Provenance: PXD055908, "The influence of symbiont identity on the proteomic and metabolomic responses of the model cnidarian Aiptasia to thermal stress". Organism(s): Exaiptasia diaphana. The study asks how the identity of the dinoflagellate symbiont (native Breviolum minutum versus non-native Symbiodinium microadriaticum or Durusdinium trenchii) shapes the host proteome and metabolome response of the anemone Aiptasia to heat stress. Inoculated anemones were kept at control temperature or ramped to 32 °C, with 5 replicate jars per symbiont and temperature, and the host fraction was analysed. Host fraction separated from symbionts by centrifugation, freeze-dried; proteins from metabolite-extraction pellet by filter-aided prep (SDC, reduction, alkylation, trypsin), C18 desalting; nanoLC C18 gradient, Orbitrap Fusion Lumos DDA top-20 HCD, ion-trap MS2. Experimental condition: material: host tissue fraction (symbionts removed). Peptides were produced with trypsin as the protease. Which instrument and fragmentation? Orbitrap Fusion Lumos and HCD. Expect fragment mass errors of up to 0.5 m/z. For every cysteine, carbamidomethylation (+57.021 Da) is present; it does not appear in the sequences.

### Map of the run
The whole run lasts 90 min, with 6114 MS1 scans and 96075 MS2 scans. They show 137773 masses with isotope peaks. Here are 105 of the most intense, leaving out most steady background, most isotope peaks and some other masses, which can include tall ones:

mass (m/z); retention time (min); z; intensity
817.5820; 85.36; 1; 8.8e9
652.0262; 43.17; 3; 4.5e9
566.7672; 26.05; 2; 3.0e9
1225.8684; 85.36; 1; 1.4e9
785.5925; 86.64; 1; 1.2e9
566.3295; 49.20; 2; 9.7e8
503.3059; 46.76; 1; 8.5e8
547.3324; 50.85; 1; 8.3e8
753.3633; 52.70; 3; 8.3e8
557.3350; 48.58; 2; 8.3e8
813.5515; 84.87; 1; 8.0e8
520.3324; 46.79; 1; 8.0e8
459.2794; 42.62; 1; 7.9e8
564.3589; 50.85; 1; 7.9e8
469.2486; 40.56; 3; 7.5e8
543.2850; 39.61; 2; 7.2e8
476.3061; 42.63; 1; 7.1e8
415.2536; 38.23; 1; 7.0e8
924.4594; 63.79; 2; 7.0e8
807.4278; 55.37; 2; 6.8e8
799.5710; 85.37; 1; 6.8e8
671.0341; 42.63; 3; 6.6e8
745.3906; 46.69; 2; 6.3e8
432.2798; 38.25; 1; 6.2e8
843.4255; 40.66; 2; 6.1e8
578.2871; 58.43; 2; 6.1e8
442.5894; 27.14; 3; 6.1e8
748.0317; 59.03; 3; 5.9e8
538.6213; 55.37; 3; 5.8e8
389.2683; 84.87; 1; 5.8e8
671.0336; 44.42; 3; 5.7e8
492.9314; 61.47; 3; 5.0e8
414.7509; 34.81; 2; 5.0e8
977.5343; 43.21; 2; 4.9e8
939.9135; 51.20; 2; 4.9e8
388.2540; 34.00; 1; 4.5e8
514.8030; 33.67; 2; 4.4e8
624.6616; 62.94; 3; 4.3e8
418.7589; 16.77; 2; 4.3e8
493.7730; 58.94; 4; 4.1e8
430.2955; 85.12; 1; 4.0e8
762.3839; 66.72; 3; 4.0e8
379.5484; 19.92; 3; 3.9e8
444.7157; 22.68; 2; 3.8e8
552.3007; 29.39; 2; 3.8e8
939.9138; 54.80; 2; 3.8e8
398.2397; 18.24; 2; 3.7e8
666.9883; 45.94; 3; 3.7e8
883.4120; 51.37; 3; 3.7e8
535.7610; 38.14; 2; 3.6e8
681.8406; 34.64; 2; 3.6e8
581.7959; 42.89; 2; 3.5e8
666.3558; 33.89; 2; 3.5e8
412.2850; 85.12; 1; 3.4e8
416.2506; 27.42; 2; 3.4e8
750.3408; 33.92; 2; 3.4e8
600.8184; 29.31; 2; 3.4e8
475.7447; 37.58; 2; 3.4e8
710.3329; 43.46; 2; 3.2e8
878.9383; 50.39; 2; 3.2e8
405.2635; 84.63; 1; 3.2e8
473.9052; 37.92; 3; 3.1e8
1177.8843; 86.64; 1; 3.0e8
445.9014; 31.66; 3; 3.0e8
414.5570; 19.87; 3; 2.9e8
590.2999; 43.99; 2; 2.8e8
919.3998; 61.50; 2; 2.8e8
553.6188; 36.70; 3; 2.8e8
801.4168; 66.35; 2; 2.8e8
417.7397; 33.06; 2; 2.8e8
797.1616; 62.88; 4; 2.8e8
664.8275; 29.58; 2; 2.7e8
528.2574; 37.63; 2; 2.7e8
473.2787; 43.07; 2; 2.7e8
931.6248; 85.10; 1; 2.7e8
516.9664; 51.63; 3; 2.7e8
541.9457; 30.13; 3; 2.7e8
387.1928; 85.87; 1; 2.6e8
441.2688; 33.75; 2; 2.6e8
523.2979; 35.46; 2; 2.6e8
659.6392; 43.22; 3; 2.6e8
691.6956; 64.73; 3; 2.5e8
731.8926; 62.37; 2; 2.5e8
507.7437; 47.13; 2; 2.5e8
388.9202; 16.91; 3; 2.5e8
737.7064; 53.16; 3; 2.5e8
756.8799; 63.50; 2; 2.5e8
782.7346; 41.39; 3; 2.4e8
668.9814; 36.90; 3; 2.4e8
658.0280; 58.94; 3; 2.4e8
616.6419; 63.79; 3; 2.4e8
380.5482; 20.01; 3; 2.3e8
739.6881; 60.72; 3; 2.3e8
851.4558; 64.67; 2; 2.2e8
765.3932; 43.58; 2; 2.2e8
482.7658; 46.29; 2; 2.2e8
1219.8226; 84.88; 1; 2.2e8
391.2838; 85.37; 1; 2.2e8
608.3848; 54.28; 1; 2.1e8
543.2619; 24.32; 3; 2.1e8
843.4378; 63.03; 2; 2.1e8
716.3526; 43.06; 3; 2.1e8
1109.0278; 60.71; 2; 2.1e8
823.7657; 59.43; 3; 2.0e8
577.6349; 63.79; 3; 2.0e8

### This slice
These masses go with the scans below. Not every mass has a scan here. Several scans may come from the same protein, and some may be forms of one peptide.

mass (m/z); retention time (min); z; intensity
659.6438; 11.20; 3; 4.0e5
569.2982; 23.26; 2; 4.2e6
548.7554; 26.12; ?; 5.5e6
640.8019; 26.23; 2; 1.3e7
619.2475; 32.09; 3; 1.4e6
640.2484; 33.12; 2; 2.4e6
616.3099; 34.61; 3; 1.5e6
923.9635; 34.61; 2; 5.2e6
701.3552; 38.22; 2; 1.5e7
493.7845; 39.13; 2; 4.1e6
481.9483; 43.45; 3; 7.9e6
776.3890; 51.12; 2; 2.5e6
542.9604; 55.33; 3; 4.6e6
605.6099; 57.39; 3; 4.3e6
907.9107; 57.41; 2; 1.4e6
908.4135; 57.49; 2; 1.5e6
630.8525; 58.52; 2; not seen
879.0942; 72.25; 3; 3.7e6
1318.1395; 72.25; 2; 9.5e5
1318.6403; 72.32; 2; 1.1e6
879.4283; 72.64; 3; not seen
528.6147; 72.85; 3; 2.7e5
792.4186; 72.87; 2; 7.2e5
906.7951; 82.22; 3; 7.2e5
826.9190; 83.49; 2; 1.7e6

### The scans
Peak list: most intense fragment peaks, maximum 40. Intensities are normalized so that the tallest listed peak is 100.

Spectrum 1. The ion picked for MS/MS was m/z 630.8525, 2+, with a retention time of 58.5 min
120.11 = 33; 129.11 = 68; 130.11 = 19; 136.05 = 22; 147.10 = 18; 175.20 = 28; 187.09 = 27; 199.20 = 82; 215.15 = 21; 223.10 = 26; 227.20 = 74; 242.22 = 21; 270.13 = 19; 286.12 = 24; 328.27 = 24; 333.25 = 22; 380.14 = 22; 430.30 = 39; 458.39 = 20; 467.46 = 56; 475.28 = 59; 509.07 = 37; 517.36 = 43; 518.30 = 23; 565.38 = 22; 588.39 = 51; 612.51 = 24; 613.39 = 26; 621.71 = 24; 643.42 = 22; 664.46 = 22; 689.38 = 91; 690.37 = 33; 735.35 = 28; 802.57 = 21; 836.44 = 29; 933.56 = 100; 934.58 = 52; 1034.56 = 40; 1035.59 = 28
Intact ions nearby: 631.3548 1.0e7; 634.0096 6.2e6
Best hit: ILTPTAFSPWK (confidence 0.99)
Protein: NIPSNAP domain-containing protein (A0A913XVK4)
Fragment annotation: 147.10 (y1), 333.25 (y2), 430.30 (y3), 517.36 (y4), 664.46 (y5), 735.35 (y6), 836.44 (y7), 933.56 (y8), 467.46 (y8²⁺), 1034.56 (y9), 227.20 (b2), 328.27 (b3), 129.11 (y1-H2O), 458.39 (y8-H2O²⁺), 565.38 (y10-H2O²⁺), 199.20 (a2), 621.71 (parent-H2O²⁺), 120.11 (Imm-F), 934.58 (y8+i), 1035.59 (y9+i)

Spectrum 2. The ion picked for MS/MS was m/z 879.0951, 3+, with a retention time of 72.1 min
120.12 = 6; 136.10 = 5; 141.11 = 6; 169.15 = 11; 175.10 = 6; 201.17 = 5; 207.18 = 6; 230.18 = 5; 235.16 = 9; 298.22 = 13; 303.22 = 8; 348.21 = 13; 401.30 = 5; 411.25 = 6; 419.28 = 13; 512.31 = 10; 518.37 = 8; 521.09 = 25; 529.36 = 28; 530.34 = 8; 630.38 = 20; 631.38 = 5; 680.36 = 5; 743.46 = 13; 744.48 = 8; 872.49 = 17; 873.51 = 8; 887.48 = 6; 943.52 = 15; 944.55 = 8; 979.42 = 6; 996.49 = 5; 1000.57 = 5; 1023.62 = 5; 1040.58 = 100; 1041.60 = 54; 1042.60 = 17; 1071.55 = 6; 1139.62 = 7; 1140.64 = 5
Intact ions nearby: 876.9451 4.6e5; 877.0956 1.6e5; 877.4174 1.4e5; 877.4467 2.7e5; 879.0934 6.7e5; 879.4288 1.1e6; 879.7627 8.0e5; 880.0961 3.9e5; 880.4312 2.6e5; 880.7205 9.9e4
Best hit: SFLAVCFEQDGLEVPAELTPEQR (confidence 0.99)
Protein: Bcl-2 Bcl-2 homology region 1-3 domain-containing protein (A0A913YRA0)
Fragment annotation: 175.10 (y1), 303.22 (y2), 529.36 (y4), 630.38 (y5), 743.46 (y6), 872.49 (y7), 943.52 (y8), 1040.58 (y9), 521.09 (y9²⁺), 1139.62 (y10), 979.42 (y17²⁺), 235.16 (b2), 348.21 (b3), 419.28 (b4), 518.37 (b5), 512.31 (y4-NH3), 1023.62 (y9-NH3), 401.30 (b4-H2O), 207.18 (a2), 120.12 (Imm-F), 530.34 (y4+i), 631.38 (y5+i), 744.48 (y6+i), 944.55 (y8+i), 1041.60 (y9+i), 1140.64 (y10+i)

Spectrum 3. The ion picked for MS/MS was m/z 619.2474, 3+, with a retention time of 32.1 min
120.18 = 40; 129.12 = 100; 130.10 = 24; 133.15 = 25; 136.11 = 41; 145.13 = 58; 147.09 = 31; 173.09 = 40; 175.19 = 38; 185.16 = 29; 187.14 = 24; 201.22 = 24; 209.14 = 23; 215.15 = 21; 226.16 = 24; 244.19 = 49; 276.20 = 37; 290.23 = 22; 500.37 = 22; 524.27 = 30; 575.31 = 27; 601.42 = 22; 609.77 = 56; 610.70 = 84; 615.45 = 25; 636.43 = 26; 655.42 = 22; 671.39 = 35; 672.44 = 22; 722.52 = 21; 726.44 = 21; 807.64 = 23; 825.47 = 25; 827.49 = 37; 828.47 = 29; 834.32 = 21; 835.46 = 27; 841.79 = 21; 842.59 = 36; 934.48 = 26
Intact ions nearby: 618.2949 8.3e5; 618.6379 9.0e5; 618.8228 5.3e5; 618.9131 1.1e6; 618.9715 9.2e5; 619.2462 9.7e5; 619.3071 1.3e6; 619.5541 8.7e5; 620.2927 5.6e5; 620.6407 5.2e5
Best hit: TACDKLGCDYFGCCK selected as M+1 (confidence 0.90)
Protein: Snake toxin/toxin-like domain-containing protein (A0A913YL48)
Fragment annotation: 147.09 (y1), 524.27 (y4), 671.39 (y5), 834.32 (y6), 841.79 (y13²⁺), 173.09 (b2), 129.12 (y1-H2O), 290.23 (y2-NH3), 145.13 (a2), 120.18 (Imm-F), 136.11 (Imm-Y)

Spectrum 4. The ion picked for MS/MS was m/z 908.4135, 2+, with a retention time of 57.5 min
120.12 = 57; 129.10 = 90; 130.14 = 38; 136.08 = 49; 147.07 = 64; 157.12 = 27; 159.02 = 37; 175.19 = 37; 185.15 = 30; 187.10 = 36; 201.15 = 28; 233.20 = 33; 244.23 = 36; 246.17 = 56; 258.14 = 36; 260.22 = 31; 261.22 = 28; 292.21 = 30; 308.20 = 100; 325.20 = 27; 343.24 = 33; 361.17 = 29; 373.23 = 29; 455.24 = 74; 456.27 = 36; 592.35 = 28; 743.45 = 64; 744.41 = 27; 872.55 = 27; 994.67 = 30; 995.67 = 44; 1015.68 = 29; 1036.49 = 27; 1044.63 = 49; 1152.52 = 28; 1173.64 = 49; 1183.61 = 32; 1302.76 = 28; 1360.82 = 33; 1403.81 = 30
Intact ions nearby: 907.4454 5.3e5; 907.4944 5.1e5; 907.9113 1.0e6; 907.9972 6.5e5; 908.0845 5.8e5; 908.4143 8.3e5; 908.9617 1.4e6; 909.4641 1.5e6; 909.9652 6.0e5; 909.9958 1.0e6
Best hit: DAAGNYAHCFFSIDVK selected as M+1 (confidence 0.99)
Protein: HYR domain-containing protein (A0A913XGT4)
Fragment annotation: 147.07 (y1), 246.17 (y2), 361.17 (y3), 1015.68 (y8), 1152.52 (y9), 187.10 (b2), 258.14 (b3), 592.35 (b6), 129.10 (y1-H2O), 159.02 (a2), 120.12 (Imm-F), 136.08 (Imm-Y)

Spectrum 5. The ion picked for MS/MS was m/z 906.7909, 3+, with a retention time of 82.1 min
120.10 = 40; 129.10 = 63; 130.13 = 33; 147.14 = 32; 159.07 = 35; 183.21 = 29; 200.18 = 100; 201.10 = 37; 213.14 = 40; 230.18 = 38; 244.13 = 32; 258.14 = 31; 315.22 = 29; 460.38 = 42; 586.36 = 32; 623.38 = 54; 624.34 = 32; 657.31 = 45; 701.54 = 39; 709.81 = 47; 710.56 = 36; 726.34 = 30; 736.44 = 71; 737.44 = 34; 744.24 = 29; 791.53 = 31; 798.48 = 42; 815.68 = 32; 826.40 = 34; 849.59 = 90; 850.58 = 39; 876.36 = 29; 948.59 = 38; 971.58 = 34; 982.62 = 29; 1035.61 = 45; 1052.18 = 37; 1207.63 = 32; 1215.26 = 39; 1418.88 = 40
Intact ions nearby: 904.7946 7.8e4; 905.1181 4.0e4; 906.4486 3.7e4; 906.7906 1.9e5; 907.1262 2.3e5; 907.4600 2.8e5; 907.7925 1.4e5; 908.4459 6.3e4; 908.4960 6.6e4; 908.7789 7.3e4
Best hit: NIGEDQWQLTDPDGNSVILYSLLK (confidence 0.90)
Protein: FAM124 domain-containing protein (A0A913YM51)
Fragment annotation: 147.14 (y1), 460.38 (y4), 623.38 (y5), 736.44 (y6), 849.59 (y7), 948.59 (y8), 1035.61 (y9), 1418.88 (y13), 709.81 (y13²⁺), 657.31 (b6), 971.58 (b8), 129.10 (y1-H2O), 200.18 (a2), 159.07 (Imm-W), 737.44 (y6+i), 850.58 (y7+i)

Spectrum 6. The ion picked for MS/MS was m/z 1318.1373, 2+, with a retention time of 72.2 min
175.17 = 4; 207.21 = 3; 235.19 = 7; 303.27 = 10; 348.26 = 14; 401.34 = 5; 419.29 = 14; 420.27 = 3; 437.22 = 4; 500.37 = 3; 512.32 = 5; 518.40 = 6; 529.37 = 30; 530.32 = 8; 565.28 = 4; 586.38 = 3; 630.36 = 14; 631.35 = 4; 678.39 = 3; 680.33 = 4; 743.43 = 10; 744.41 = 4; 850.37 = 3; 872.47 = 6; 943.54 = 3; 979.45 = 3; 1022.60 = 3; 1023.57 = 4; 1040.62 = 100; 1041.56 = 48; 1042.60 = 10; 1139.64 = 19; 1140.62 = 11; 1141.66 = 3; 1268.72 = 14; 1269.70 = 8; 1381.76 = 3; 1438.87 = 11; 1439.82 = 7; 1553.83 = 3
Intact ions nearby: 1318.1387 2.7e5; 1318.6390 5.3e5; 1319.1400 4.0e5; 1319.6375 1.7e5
Same neutral mass as scan 2, in a different charge state and at about the same time. Recurring here: that scan's y4, y5, y6, y7, y8, y9, y10 and y17²⁺.
Best hit: SFLAVCFEQDGLEVPAELTPEQR (confidence 0.99)
Protein: Bcl-2 Bcl-2 homology region 1-3 domain-containing protein (A0A913YRA0)
Fragment annotation: 175.17 (y1), 303.27 (y2), 529.37 (y4), 630.36 (y5), 743.43 (y6), 872.47 (y7), 943.54 (y8), 1040.62 (y9), 1139.64 (y10), 1268.72 (y11), 1381.76 (y12), 1438.87 (y13), 1553.83 (y14), 979.45 (y17²⁺), 235.19 (b2), 348.26 (b3), 419.29 (b4), 518.40 (b5), 678.39 (b6), 512.32 (y4-NH3), 1022.60 (y9-H2O), 1023.57 (y9-NH3), 401.34 (b4-H2O), 500.37 (b5-H2O), 207.21 (a2), 420.27 (b4+i), 530.32 (y4+i), 631.35 (y5+i), 744.41 (y6+i), 1041.56 (y9+i), 1140.62 (y10+i), 1269.70 (y11+i), 1439.82 (y13+i)

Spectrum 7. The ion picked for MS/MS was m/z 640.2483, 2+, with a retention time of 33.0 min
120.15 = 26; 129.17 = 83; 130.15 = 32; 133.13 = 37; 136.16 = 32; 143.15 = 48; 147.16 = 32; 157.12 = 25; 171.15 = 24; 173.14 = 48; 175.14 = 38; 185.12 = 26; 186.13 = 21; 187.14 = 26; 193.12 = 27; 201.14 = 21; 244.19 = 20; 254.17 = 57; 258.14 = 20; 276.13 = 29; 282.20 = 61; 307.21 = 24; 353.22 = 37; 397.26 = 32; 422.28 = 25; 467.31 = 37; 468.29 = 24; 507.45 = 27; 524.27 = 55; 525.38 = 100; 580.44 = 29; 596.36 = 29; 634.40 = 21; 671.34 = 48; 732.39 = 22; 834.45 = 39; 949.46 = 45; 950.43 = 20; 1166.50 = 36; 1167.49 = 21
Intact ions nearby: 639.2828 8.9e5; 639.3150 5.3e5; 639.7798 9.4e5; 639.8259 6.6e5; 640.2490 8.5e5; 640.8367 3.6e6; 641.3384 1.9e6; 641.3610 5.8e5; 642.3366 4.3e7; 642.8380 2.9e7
Best hit: LGCDYFGCCK (confidence 0.99)
Protein: Snake toxin/toxin-like domain-containing protein (A0A913YL48)
Fragment annotation: 147.16 (y1), 307.21 (y2), 467.31 (y3), 524.27 (y4), 671.34 (y5), 834.45 (y6), 949.46 (y7), 1166.50 (y9), 171.15 (b2), 129.17 (y1-H2O), 143.15 (a2), 120.15 (Imm-F), 136.16 (Imm-Y), 950.43 (y7+i), 1167.49 (y9+i)

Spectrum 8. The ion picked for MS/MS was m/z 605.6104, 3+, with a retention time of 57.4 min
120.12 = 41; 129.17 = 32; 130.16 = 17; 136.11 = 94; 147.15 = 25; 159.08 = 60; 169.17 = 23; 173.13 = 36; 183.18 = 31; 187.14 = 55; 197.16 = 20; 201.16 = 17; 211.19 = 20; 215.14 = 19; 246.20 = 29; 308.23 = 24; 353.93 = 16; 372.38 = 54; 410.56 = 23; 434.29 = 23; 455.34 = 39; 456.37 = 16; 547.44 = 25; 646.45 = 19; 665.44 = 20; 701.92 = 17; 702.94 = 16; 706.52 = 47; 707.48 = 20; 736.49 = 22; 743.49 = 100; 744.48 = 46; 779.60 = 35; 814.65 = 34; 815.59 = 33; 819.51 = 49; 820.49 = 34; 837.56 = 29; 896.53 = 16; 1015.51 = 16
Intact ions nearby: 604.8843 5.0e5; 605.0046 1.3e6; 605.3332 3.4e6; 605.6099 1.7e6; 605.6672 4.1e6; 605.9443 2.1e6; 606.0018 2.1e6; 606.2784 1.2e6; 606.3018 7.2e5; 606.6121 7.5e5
Best hit: DAAGNYAHCFFSIDVK (confidence 0.90)
Protein: HYR domain-containing protein (A0A913XGT4)
Fragment annotation: 147.15 (y1), 246.20 (y2), 1015.51 (y8), 779.60 (y13²⁺), 814.65 (y14²⁺), 187.14 (b2), 215.14 (b5²⁺), 129.17 (y1-H2O), 837.56 (y7-H2O), 169.17 (b2-H2O), 159.08 (a2), 120.12 (Imm-F), 136.11 (Imm-Y)

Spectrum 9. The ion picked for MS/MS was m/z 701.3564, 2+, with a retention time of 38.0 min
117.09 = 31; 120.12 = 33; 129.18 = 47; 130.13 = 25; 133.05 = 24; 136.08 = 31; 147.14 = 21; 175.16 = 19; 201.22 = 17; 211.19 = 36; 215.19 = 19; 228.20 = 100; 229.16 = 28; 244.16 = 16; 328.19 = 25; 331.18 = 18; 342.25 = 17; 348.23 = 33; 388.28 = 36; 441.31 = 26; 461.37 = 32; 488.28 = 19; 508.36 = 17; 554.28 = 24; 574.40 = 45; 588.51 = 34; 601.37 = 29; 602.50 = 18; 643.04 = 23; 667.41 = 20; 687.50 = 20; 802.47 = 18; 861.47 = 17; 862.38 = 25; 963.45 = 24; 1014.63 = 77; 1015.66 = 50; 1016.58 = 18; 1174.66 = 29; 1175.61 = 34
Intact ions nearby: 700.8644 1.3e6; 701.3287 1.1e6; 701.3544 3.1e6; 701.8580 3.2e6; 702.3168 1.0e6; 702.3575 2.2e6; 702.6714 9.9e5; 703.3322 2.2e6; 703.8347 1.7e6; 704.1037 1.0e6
Best hit: VQCPDDILINSK (confidence 0.99)
Protein: HYR domain-containing protein (A0A913XGT4)
Fragment annotation: 147.14 (y1), 348.23 (y3), 461.37 (y4), 574.40 (y5), 687.50 (y6), 802.47 (y7), 1014.63 (y9), 1174.66 (y10), 228.20 (b2), 388.28 (b3), 129.18 (y1-H2O), 331.18 (y3-NH3), 643.04 (y11-H2O²⁺), 211.19 (b2-NH3), 1015.66 (y9+i)

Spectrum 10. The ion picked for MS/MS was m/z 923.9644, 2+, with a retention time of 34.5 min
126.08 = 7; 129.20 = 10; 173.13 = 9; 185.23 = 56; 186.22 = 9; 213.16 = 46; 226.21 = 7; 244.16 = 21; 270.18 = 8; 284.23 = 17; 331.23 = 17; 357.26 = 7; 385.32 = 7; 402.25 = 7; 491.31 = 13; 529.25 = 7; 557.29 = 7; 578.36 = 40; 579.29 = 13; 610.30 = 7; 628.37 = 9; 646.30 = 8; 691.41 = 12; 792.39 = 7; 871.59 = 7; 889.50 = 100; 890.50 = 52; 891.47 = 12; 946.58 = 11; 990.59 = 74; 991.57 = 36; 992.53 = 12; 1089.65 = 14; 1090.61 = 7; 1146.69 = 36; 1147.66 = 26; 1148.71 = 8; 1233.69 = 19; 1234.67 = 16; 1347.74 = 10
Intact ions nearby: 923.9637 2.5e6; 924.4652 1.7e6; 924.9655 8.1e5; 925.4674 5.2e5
Best hit: VIATDNSGVTPTISCSPK (confidence 0.99)
Protein: HYR domain-containing protein (A0A913XGT4)
Fragment annotation: 244.16 (y2), 331.23 (y3), 491.31 (y4), 578.36 (y5), 691.41 (y6), 792.39 (y7), 889.50 (y8), 990.59 (y9), 1089.65 (y10), 1146.69 (y11), 1233.69 (y12), 1347.74 (y13), 213.16 (b2), 284.23 (b3), 385.32 (b4), 129.20 (y1-H2O), 226.21 (y2-H2O), 871.59 (y8-H2O), 185.23 (a2), 357.26 (a4), 579.29 (y5+i), 890.50 (y8+i), 991.57 (y9+i), 1090.61 (y10+i), 1147.66 (y11+i), 1234.67 (y12+i)

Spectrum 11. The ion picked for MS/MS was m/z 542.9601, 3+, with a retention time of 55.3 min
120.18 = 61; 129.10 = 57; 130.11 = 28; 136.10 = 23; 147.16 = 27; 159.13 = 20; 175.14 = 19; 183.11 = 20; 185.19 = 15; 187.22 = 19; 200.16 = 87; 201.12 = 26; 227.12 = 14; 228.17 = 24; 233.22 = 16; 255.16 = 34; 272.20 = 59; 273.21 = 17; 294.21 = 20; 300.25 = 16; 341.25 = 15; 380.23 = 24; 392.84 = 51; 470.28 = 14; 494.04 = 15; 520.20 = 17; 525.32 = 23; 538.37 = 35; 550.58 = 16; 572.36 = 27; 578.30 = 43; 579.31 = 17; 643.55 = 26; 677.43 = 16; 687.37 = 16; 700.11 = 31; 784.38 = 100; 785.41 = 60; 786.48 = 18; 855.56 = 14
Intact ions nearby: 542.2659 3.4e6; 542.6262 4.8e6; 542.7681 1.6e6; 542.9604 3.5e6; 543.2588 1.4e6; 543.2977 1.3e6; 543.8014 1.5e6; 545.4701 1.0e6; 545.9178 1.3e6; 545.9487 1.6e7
Best hit: NILSVLDGHVPNGYK selected as M+1 (confidence 0.99)
Protein: Interferon-induced protein 44-like (A0A913Y6I4)
Fragment annotation: 147.16 (y1), 578.30 (y5), 677.43 (y6), 272.20 (y7³⁺), 494.04 (y9²⁺), 550.58 (y10²⁺), 643.55 (y12²⁺), 700.11 (y13²⁺), 228.17 (b2), 341.25 (b3), 129.10 (y1-H2O), 200.16 (a2), 136.10 (Imm-Y), 579.31 (y5+i)

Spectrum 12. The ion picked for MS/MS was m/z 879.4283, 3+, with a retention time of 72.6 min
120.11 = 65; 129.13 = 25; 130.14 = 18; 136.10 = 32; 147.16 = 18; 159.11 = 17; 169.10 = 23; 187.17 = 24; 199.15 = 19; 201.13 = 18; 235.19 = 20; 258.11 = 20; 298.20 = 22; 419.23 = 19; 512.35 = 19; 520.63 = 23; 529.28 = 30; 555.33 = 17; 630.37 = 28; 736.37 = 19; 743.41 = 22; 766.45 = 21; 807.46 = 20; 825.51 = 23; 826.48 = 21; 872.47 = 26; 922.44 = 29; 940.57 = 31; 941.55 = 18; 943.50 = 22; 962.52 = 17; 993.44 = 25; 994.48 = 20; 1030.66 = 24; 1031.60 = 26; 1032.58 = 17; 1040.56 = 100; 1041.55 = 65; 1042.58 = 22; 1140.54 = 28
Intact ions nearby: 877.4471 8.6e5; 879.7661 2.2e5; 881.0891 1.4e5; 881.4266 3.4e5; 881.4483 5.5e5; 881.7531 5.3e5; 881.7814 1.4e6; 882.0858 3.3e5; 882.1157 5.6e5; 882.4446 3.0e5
Best hit: SFLAVCFEQDGLEVPAELTPEQR selected as M+1 (confidence 0.90)
Protein: Bcl-2 Bcl-2 homology region 1-3 domain-containing protein (A0A913YRA0)
Fragment annotation: 529.28 (y4), 630.37 (y5), 743.41 (y6), 872.47 (y7), 943.50 (y8), 1040.56 (y9), 235.19 (b2), 419.23 (b4), 825.51 (b7), 807.46 (b7-H2O), 120.11 (Imm-F), 1041.55 (y9+i)

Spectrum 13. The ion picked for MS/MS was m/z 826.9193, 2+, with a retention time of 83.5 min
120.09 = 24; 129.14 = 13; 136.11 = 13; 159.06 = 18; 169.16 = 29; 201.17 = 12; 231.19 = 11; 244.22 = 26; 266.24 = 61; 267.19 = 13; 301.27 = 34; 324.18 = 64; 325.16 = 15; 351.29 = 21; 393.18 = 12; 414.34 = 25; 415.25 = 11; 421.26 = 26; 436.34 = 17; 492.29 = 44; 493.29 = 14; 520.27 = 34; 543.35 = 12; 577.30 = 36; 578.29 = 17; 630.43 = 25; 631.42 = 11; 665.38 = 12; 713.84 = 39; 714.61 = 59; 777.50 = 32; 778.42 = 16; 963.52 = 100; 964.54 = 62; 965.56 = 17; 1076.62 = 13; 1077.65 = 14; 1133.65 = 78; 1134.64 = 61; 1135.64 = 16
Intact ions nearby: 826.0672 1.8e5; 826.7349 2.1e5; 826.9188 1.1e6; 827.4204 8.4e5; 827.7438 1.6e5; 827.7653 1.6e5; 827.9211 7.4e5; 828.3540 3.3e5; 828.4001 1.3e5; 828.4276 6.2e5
Best hit: [-17.0265]-QDPPVGIWFSELGPK (confidence 0.99)
Protein: NIPSNAP domain-containing protein (A0A913XVK4)
Fragment annotation: 244.22 (y2), 301.27 (y3), 414.34 (y4), 543.35 (y5), 630.43 (y6), 777.50 (y7), 963.52 (y8), 1076.62 (y9), 1133.65 (y10), 665.38 (y12²⁺), 713.84 (y13²⁺), 324.18 (b3), 421.26 (b4), 520.27 (b5), 577.30 (b6), 129.14 (y1-H2O), 393.18 (a4), 492.29 (a5), 120.09 (Imm-F), 159.06 (Imm-W), 578.29 (b6+i), 631.42 (y6+i), 778.42 (y7+i), 964.54 (y8+i), 1134.64 (y10+i)

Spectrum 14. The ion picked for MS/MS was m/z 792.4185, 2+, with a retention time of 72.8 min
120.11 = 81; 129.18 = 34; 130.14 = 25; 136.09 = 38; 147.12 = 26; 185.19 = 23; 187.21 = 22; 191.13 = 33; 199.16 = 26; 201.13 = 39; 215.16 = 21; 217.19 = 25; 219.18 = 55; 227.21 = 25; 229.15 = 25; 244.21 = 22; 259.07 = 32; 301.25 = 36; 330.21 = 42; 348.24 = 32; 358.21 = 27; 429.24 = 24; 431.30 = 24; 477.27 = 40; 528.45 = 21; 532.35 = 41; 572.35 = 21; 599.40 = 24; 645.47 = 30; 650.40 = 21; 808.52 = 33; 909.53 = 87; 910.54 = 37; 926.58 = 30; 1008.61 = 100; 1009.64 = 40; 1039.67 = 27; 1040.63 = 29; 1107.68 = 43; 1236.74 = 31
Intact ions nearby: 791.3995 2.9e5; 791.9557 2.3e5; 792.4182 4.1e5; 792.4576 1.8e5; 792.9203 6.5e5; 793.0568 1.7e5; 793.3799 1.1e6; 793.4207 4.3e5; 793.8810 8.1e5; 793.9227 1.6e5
Best hit: FAEEVVTYISNALK (confidence 0.99)
Protein: Uncharacterized protein (A0A913XIZ7)
Fragment annotation: 147.12 (y1), 532.35 (y5), 645.47 (y6), 808.52 (y7), 909.53 (y8), 1008.61 (y9), 1107.68 (y10), 1236.74 (y11), 219.18 (b2), 348.24 (b3), 477.27 (b4), 129.18 (y1-H2O), 201.13 (b2-H2O), 330.21 (b3-H2O), 191.13 (a2), 136.09 (Imm-Y), 910.54 (y8+i), 1009.64 (y9+i)

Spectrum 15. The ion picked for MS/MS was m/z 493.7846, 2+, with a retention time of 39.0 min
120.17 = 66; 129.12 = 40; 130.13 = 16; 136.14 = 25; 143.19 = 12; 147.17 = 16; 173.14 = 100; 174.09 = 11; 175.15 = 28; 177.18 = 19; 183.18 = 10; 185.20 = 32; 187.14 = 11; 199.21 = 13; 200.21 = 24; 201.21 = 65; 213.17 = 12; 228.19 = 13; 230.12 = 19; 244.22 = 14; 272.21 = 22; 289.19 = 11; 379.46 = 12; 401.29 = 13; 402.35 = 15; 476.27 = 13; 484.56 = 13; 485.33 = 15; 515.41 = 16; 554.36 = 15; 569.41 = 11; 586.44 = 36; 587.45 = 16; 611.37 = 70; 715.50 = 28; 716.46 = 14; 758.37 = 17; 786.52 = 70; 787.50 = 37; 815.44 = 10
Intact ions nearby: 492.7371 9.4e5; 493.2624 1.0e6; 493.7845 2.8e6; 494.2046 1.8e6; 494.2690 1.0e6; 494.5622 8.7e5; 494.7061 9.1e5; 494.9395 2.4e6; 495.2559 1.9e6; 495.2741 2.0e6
Best hit: SLAEALINR (confidence 0.99)
Protein: Interferon-induced protein 44-like (A0A913Y6I4)
Fragment annotation: 175.15 (y1), 289.19 (y2), 402.35 (y3), 515.41 (y4), 586.44 (y5), 715.50 (y6), 786.52 (y7), 201.21 (b2), 272.21 (b3), 401.29 (b4), 569.41 (y5-NH3), 183.18 (b2-H2O), 173.14 (a2), 244.22 (a3), 587.45 (y5+i), 716.46 (y6+i), 787.50 (y7+i)

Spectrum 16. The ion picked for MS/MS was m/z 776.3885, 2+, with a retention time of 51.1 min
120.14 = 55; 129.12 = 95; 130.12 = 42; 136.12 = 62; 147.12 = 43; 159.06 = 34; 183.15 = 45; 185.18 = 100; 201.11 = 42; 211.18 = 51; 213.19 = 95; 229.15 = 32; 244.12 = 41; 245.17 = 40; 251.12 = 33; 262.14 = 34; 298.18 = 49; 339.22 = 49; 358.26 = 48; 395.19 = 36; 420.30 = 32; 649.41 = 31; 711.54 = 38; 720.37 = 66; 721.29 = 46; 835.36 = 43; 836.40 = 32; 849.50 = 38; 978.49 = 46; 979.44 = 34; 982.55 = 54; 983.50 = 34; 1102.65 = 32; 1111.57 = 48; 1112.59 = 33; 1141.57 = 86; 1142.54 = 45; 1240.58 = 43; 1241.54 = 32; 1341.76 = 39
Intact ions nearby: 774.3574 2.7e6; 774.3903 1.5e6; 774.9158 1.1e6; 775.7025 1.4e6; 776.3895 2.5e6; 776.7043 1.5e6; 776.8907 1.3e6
Best hit: IPSIYEDNSLCIK (confidence 0.99)
Protein: Trimethyllysine dioxygenase, mitochondrial (A0A913XZZ8)
Fragment annotation: 147.12 (y1), 420.30 (y3), 849.50 (y7), 978.49 (y8), 1141.57 (y9), 1341.76 (y11), 211.18 (b2), 298.18 (b3), 129.12 (y1-H2O), 183.15 (a2), 136.12 (Imm-Y), 979.44 (y8+i), 1142.54 (y9+i)

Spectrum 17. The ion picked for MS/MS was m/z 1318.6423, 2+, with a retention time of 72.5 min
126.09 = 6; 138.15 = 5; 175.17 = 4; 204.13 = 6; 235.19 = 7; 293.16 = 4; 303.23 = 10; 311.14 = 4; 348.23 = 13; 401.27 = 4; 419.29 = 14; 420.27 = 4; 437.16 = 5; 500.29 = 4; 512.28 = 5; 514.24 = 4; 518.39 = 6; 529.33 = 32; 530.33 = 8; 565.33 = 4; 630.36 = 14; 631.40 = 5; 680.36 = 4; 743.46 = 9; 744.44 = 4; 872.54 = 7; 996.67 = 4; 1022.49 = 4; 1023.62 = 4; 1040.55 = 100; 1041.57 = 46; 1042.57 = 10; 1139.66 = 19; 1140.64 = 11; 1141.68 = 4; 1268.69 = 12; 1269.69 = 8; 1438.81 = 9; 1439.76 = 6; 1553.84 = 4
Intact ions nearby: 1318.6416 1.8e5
Best hit: SFLAVCFEQDGLEVPAELTPEQR selected as M+1 (confidence 0.99)
Protein: Bcl-2 Bcl-2 homology region 1-3 domain-containing protein (A0A913YRA0)
Fragment annotation: 175.17 (y1), 303.23 (y2), 529.33 (y4), 630.36 (y5), 743.46 (y6), 872.54 (y7), 1040.55 (y9), 1139.66 (y10), 1268.69 (y11), 1438.81 (y13), 1553.84 (y14), 235.19 (b2), 348.23 (b3), 419.29 (b4), 518.39 (b5), 512.28 (y4-NH3), 1022.49 (y9-H2O), 1023.62 (y9-NH3), 401.27 (b4-H2O), 500.29 (b5-H2O), 420.27 (b4+i), 530.33 (y4+i), 631.40 (y5+i), 744.44 (y6+i), 1041.57 (y9+i), 1140.64 (y10+i), 1269.69 (y11+i), 1439.76 (y13+i)

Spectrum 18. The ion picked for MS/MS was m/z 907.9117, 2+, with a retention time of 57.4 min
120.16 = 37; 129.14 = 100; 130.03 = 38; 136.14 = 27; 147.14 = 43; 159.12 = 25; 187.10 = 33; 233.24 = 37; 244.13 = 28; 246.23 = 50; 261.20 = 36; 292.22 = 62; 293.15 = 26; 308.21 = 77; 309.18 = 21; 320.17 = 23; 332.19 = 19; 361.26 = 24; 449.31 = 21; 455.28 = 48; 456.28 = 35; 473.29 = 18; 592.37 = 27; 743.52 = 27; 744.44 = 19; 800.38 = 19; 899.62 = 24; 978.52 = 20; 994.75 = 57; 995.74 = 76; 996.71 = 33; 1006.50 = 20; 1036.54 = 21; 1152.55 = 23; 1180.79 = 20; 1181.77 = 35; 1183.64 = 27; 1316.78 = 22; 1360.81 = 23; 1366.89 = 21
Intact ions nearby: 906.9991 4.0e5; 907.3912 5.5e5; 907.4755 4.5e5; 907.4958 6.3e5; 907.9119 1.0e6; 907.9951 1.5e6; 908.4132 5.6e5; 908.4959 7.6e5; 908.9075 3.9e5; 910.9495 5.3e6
The same neutral mass as scan 8, in a different charge state and at about the same time. Shared peaks include that scan's b2, y1 and y2.
Best hit: DAAGNYAHCFFSIDVK (confidence 0.85)
Protein: HYR domain-containing protein (A0A913XGT4)
Fragment annotation: 147.14 (y1), 246.23 (y2), 361.26 (y3), 1152.55 (y9), 187.10 (b2), 592.37 (b6), 800.38 (b8), 129.14 (y1-H2O), 159.12 (a2), 120.16 (Imm-F), 136.14 (Imm-Y)

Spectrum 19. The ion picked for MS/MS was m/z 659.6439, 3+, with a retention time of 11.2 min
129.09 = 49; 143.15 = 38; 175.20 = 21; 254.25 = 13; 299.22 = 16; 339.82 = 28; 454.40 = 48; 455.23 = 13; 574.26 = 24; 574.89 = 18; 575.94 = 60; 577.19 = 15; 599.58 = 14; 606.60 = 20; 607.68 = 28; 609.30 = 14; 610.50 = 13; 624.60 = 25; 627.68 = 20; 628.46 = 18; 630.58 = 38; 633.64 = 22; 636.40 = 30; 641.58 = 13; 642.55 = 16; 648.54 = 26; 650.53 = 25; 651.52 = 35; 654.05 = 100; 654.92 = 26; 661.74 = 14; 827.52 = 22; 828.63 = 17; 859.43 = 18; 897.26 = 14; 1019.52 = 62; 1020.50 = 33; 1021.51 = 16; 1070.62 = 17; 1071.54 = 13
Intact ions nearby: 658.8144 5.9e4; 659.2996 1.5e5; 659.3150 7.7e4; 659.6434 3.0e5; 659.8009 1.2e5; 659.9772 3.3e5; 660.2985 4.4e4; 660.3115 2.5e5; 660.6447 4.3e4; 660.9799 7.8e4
Best hit: APGGTGRDDKDNDRPSYR (confidence 0.90)
Protein: Bcl-2 Bcl-2 homology region 1-3 domain-containing protein (A0A913YRA0)
Fragment annotation: 175.20 (y1), 339.82 (y5²⁺), 454.40 (y7²⁺), 575.94 (y9²⁺), 633.64 (y10²⁺), 636.40 (y17³⁺), 299.22 (b7²⁺), 827.52 (b9), 1070.62 (b11), 650.53 (b13²⁺), 654.05 (parent-H2O³⁺), 1071.54 (b11+i)

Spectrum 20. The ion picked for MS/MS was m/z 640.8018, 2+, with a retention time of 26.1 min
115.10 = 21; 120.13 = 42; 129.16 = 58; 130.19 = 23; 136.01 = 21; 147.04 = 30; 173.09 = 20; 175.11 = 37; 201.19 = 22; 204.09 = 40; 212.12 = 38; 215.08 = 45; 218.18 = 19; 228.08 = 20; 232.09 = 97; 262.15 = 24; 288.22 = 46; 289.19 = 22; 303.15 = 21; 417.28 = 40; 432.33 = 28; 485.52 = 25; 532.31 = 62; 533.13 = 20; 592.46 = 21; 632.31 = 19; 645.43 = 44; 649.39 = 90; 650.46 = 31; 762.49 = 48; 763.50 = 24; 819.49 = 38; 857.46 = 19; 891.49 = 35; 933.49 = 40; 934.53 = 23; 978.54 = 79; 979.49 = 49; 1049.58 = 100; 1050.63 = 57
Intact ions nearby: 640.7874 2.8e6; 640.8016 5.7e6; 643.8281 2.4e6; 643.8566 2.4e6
Best hit: ACASELGCTLAK (confidence 0.99)
Protein: Snake toxin/toxin-like domain-containing protein (A0A913YL48)
Fragment annotation: 147.04 (y1), 218.18 (y2), 432.33 (y4), 592.46 (y5), 649.39 (y6), 762.49 (y7), 891.49 (y8), 978.54 (y9), 1049.58 (y10), 232.09 (b2), 303.15 (b3), 129.16 (y1-H2O), 201.19 (y2-NH3), 204.09 (a2), 650.46 (y6+i), 763.50 (y7+i), 979.49 (y9+i), 1050.63 (y10+i)

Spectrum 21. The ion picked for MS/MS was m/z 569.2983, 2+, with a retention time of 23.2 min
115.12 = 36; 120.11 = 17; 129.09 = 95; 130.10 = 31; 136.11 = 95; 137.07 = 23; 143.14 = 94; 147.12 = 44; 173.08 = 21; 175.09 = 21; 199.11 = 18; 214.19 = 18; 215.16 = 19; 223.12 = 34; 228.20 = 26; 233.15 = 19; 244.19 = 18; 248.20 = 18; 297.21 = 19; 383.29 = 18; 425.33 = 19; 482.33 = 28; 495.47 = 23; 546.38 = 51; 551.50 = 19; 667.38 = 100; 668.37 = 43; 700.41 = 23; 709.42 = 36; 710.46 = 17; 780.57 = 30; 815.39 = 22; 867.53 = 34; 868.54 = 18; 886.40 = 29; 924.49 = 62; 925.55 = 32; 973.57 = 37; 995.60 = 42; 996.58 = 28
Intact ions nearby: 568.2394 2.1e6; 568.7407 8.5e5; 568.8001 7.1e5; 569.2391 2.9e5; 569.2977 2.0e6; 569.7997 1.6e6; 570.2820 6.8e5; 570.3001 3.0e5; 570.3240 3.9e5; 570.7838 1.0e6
Best hit: AAAGSIGQSFTK (confidence 0.99)
Protein: Interferon-induced protein 44-like (A0A913Y6I4)
Fragment annotation: 147.12 (y1), 248.20 (y2), 482.33 (y4), 667.38 (y6), 780.57 (y7), 867.53 (y8), 924.49 (y9), 995.60 (y10), 143.14 (b2), 214.19 (b3), 129.09 (y1-H2O), 425.33 (y8-H2O²⁺), 973.57 (b11-H2O), 115.12 (a2), 120.11 (Imm-F), 668.37 (y6+i), 868.54 (y8+i), 925.55 (y9+i), 996.58 (y10+i)

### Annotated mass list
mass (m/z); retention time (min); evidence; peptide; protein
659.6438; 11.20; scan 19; APGGTGRDDKDNDRPSYR; Bcl-2 Bcl-2 homology region 1-3 domain-containing protein (A0A913YRA0)
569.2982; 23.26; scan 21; AAAGSIGQSFTK; Interferon-induced protein 44-like (A0A913Y6I4)
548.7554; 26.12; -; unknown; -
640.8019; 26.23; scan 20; ACASELGCTLAK; Snake toxin/toxin-like domain-containing protein (A0A913YL48)
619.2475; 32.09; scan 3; TACDKLGCDYFGCCK selected as M+1; Snake toxin/toxin-like domain-containing protein (A0A913YL48)
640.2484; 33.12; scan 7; LGCDYFGCCK; Snake toxin/toxin-like domain-containing protein (A0A913YL48)
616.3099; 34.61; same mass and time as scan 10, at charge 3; VIATDNSGVTPTISCSPK; HYR domain-containing protein (A0A913XGT4)
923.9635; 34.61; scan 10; VIATDNSGVTPTISCSPK; HYR domain-containing protein (A0A913XGT4)
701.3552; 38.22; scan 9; VQCPDDILINSK; HYR domain-containing protein (A0A913XGT4)
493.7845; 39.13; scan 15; SLAEALINR; Interferon-induced protein 44-like (A0A913Y6I4)
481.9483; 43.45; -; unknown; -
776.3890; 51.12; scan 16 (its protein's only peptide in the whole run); IPSIYEDNSLCIK; Trimethyllysine dioxygenase, mitochondrial (A0A913XZZ8) (rests on one peptide)
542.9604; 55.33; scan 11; NILSVLDGHVPNGYK selected as M+1; Interferon-induced protein 44-like (A0A913Y6I4)
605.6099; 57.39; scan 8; DAAGNYAHCFFSIDVK; HYR domain-containing protein (A0A913XGT4)
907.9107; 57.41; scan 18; DAAGNYAHCFFSIDVK; HYR domain-containing protein (A0A913XGT4)
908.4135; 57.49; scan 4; DAAGNYAHCFFSIDVK selected as M+1; HYR domain-containing protein (A0A913XGT4)
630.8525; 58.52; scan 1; ILTPTAFSPWK; NIPSNAP domain-containing protein (A0A913XVK4)
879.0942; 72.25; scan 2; SFLAVCFEQDGLEVPAELTPEQR; Bcl-2 Bcl-2 homology region 1-3 domain-containing protein (A0A913YRA0)
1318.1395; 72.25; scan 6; SFLAVCFEQDGLEVPAELTPEQR; Bcl-2 Bcl-2 homology region 1-3 domain-containing protein (A0A913YRA0)
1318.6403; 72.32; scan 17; SFLAVCFEQDGLEVPAELTPEQR selected as M+1; Bcl-2 Bcl-2 homology region 1-3 domain-containing protein (A0A913YRA0)
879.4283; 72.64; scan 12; SFLAVCFEQDGLEVPAELTPEQR selected as M+1; Bcl-2 Bcl-2 homology region 1-3 domain-containing protein (A0A913YRA0)
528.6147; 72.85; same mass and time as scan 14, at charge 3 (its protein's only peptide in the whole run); FAEEVVTYISNALK; Uncharacterized protein (A0A913XIZ7) (rests on one peptide)
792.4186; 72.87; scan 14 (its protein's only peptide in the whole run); FAEEVVTYISNALK; Uncharacterized protein (A0A913XIZ7) (rests on one peptide)
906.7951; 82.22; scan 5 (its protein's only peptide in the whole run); NIGEDQWQLTDPDGNSVILYSLLK; FAM124 domain-containing protein (A0A913YM51) (rests on one peptide)
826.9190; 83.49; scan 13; [-17.0265]-QDPPVGIWFSELGPK; NIPSNAP domain-containing protein (A0A913XVK4)

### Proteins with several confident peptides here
- Scans 1 and 13: 2 peptides of NIPSNAP domain-containing protein (A0A913XVK4). These scans cover residues 201-215 and 261-271 of its 271 residues.
- Scans 2, 6, 12, 17 and 19: 2 peptides of Bcl-2 Bcl-2 homology region 1-3 domain-containing protein (A0A913YRA0). These scans cover residues 2-19 and 37-59 of its 202 residues.
- Scans 3, 7 and 20: 3 peptides of Snake toxin/toxin-like domain-containing protein (A0A913YL48). These scans cover residues 64-90 of its 121 residues.
- Scans 4, 8, 9, 10 and 18: 3 peptides of HYR domain-containing protein (A0A913XGT4). These scans cover residues 32-43, 53-70 and 89-104 of its 315 residues.
- Scans 11, 15 and 21: 3 peptides of Interferon-induced protein 44-like (A0A913Y6I4). These scans cover residues 84-95, 127-141 and 191-199 of its 297 residues.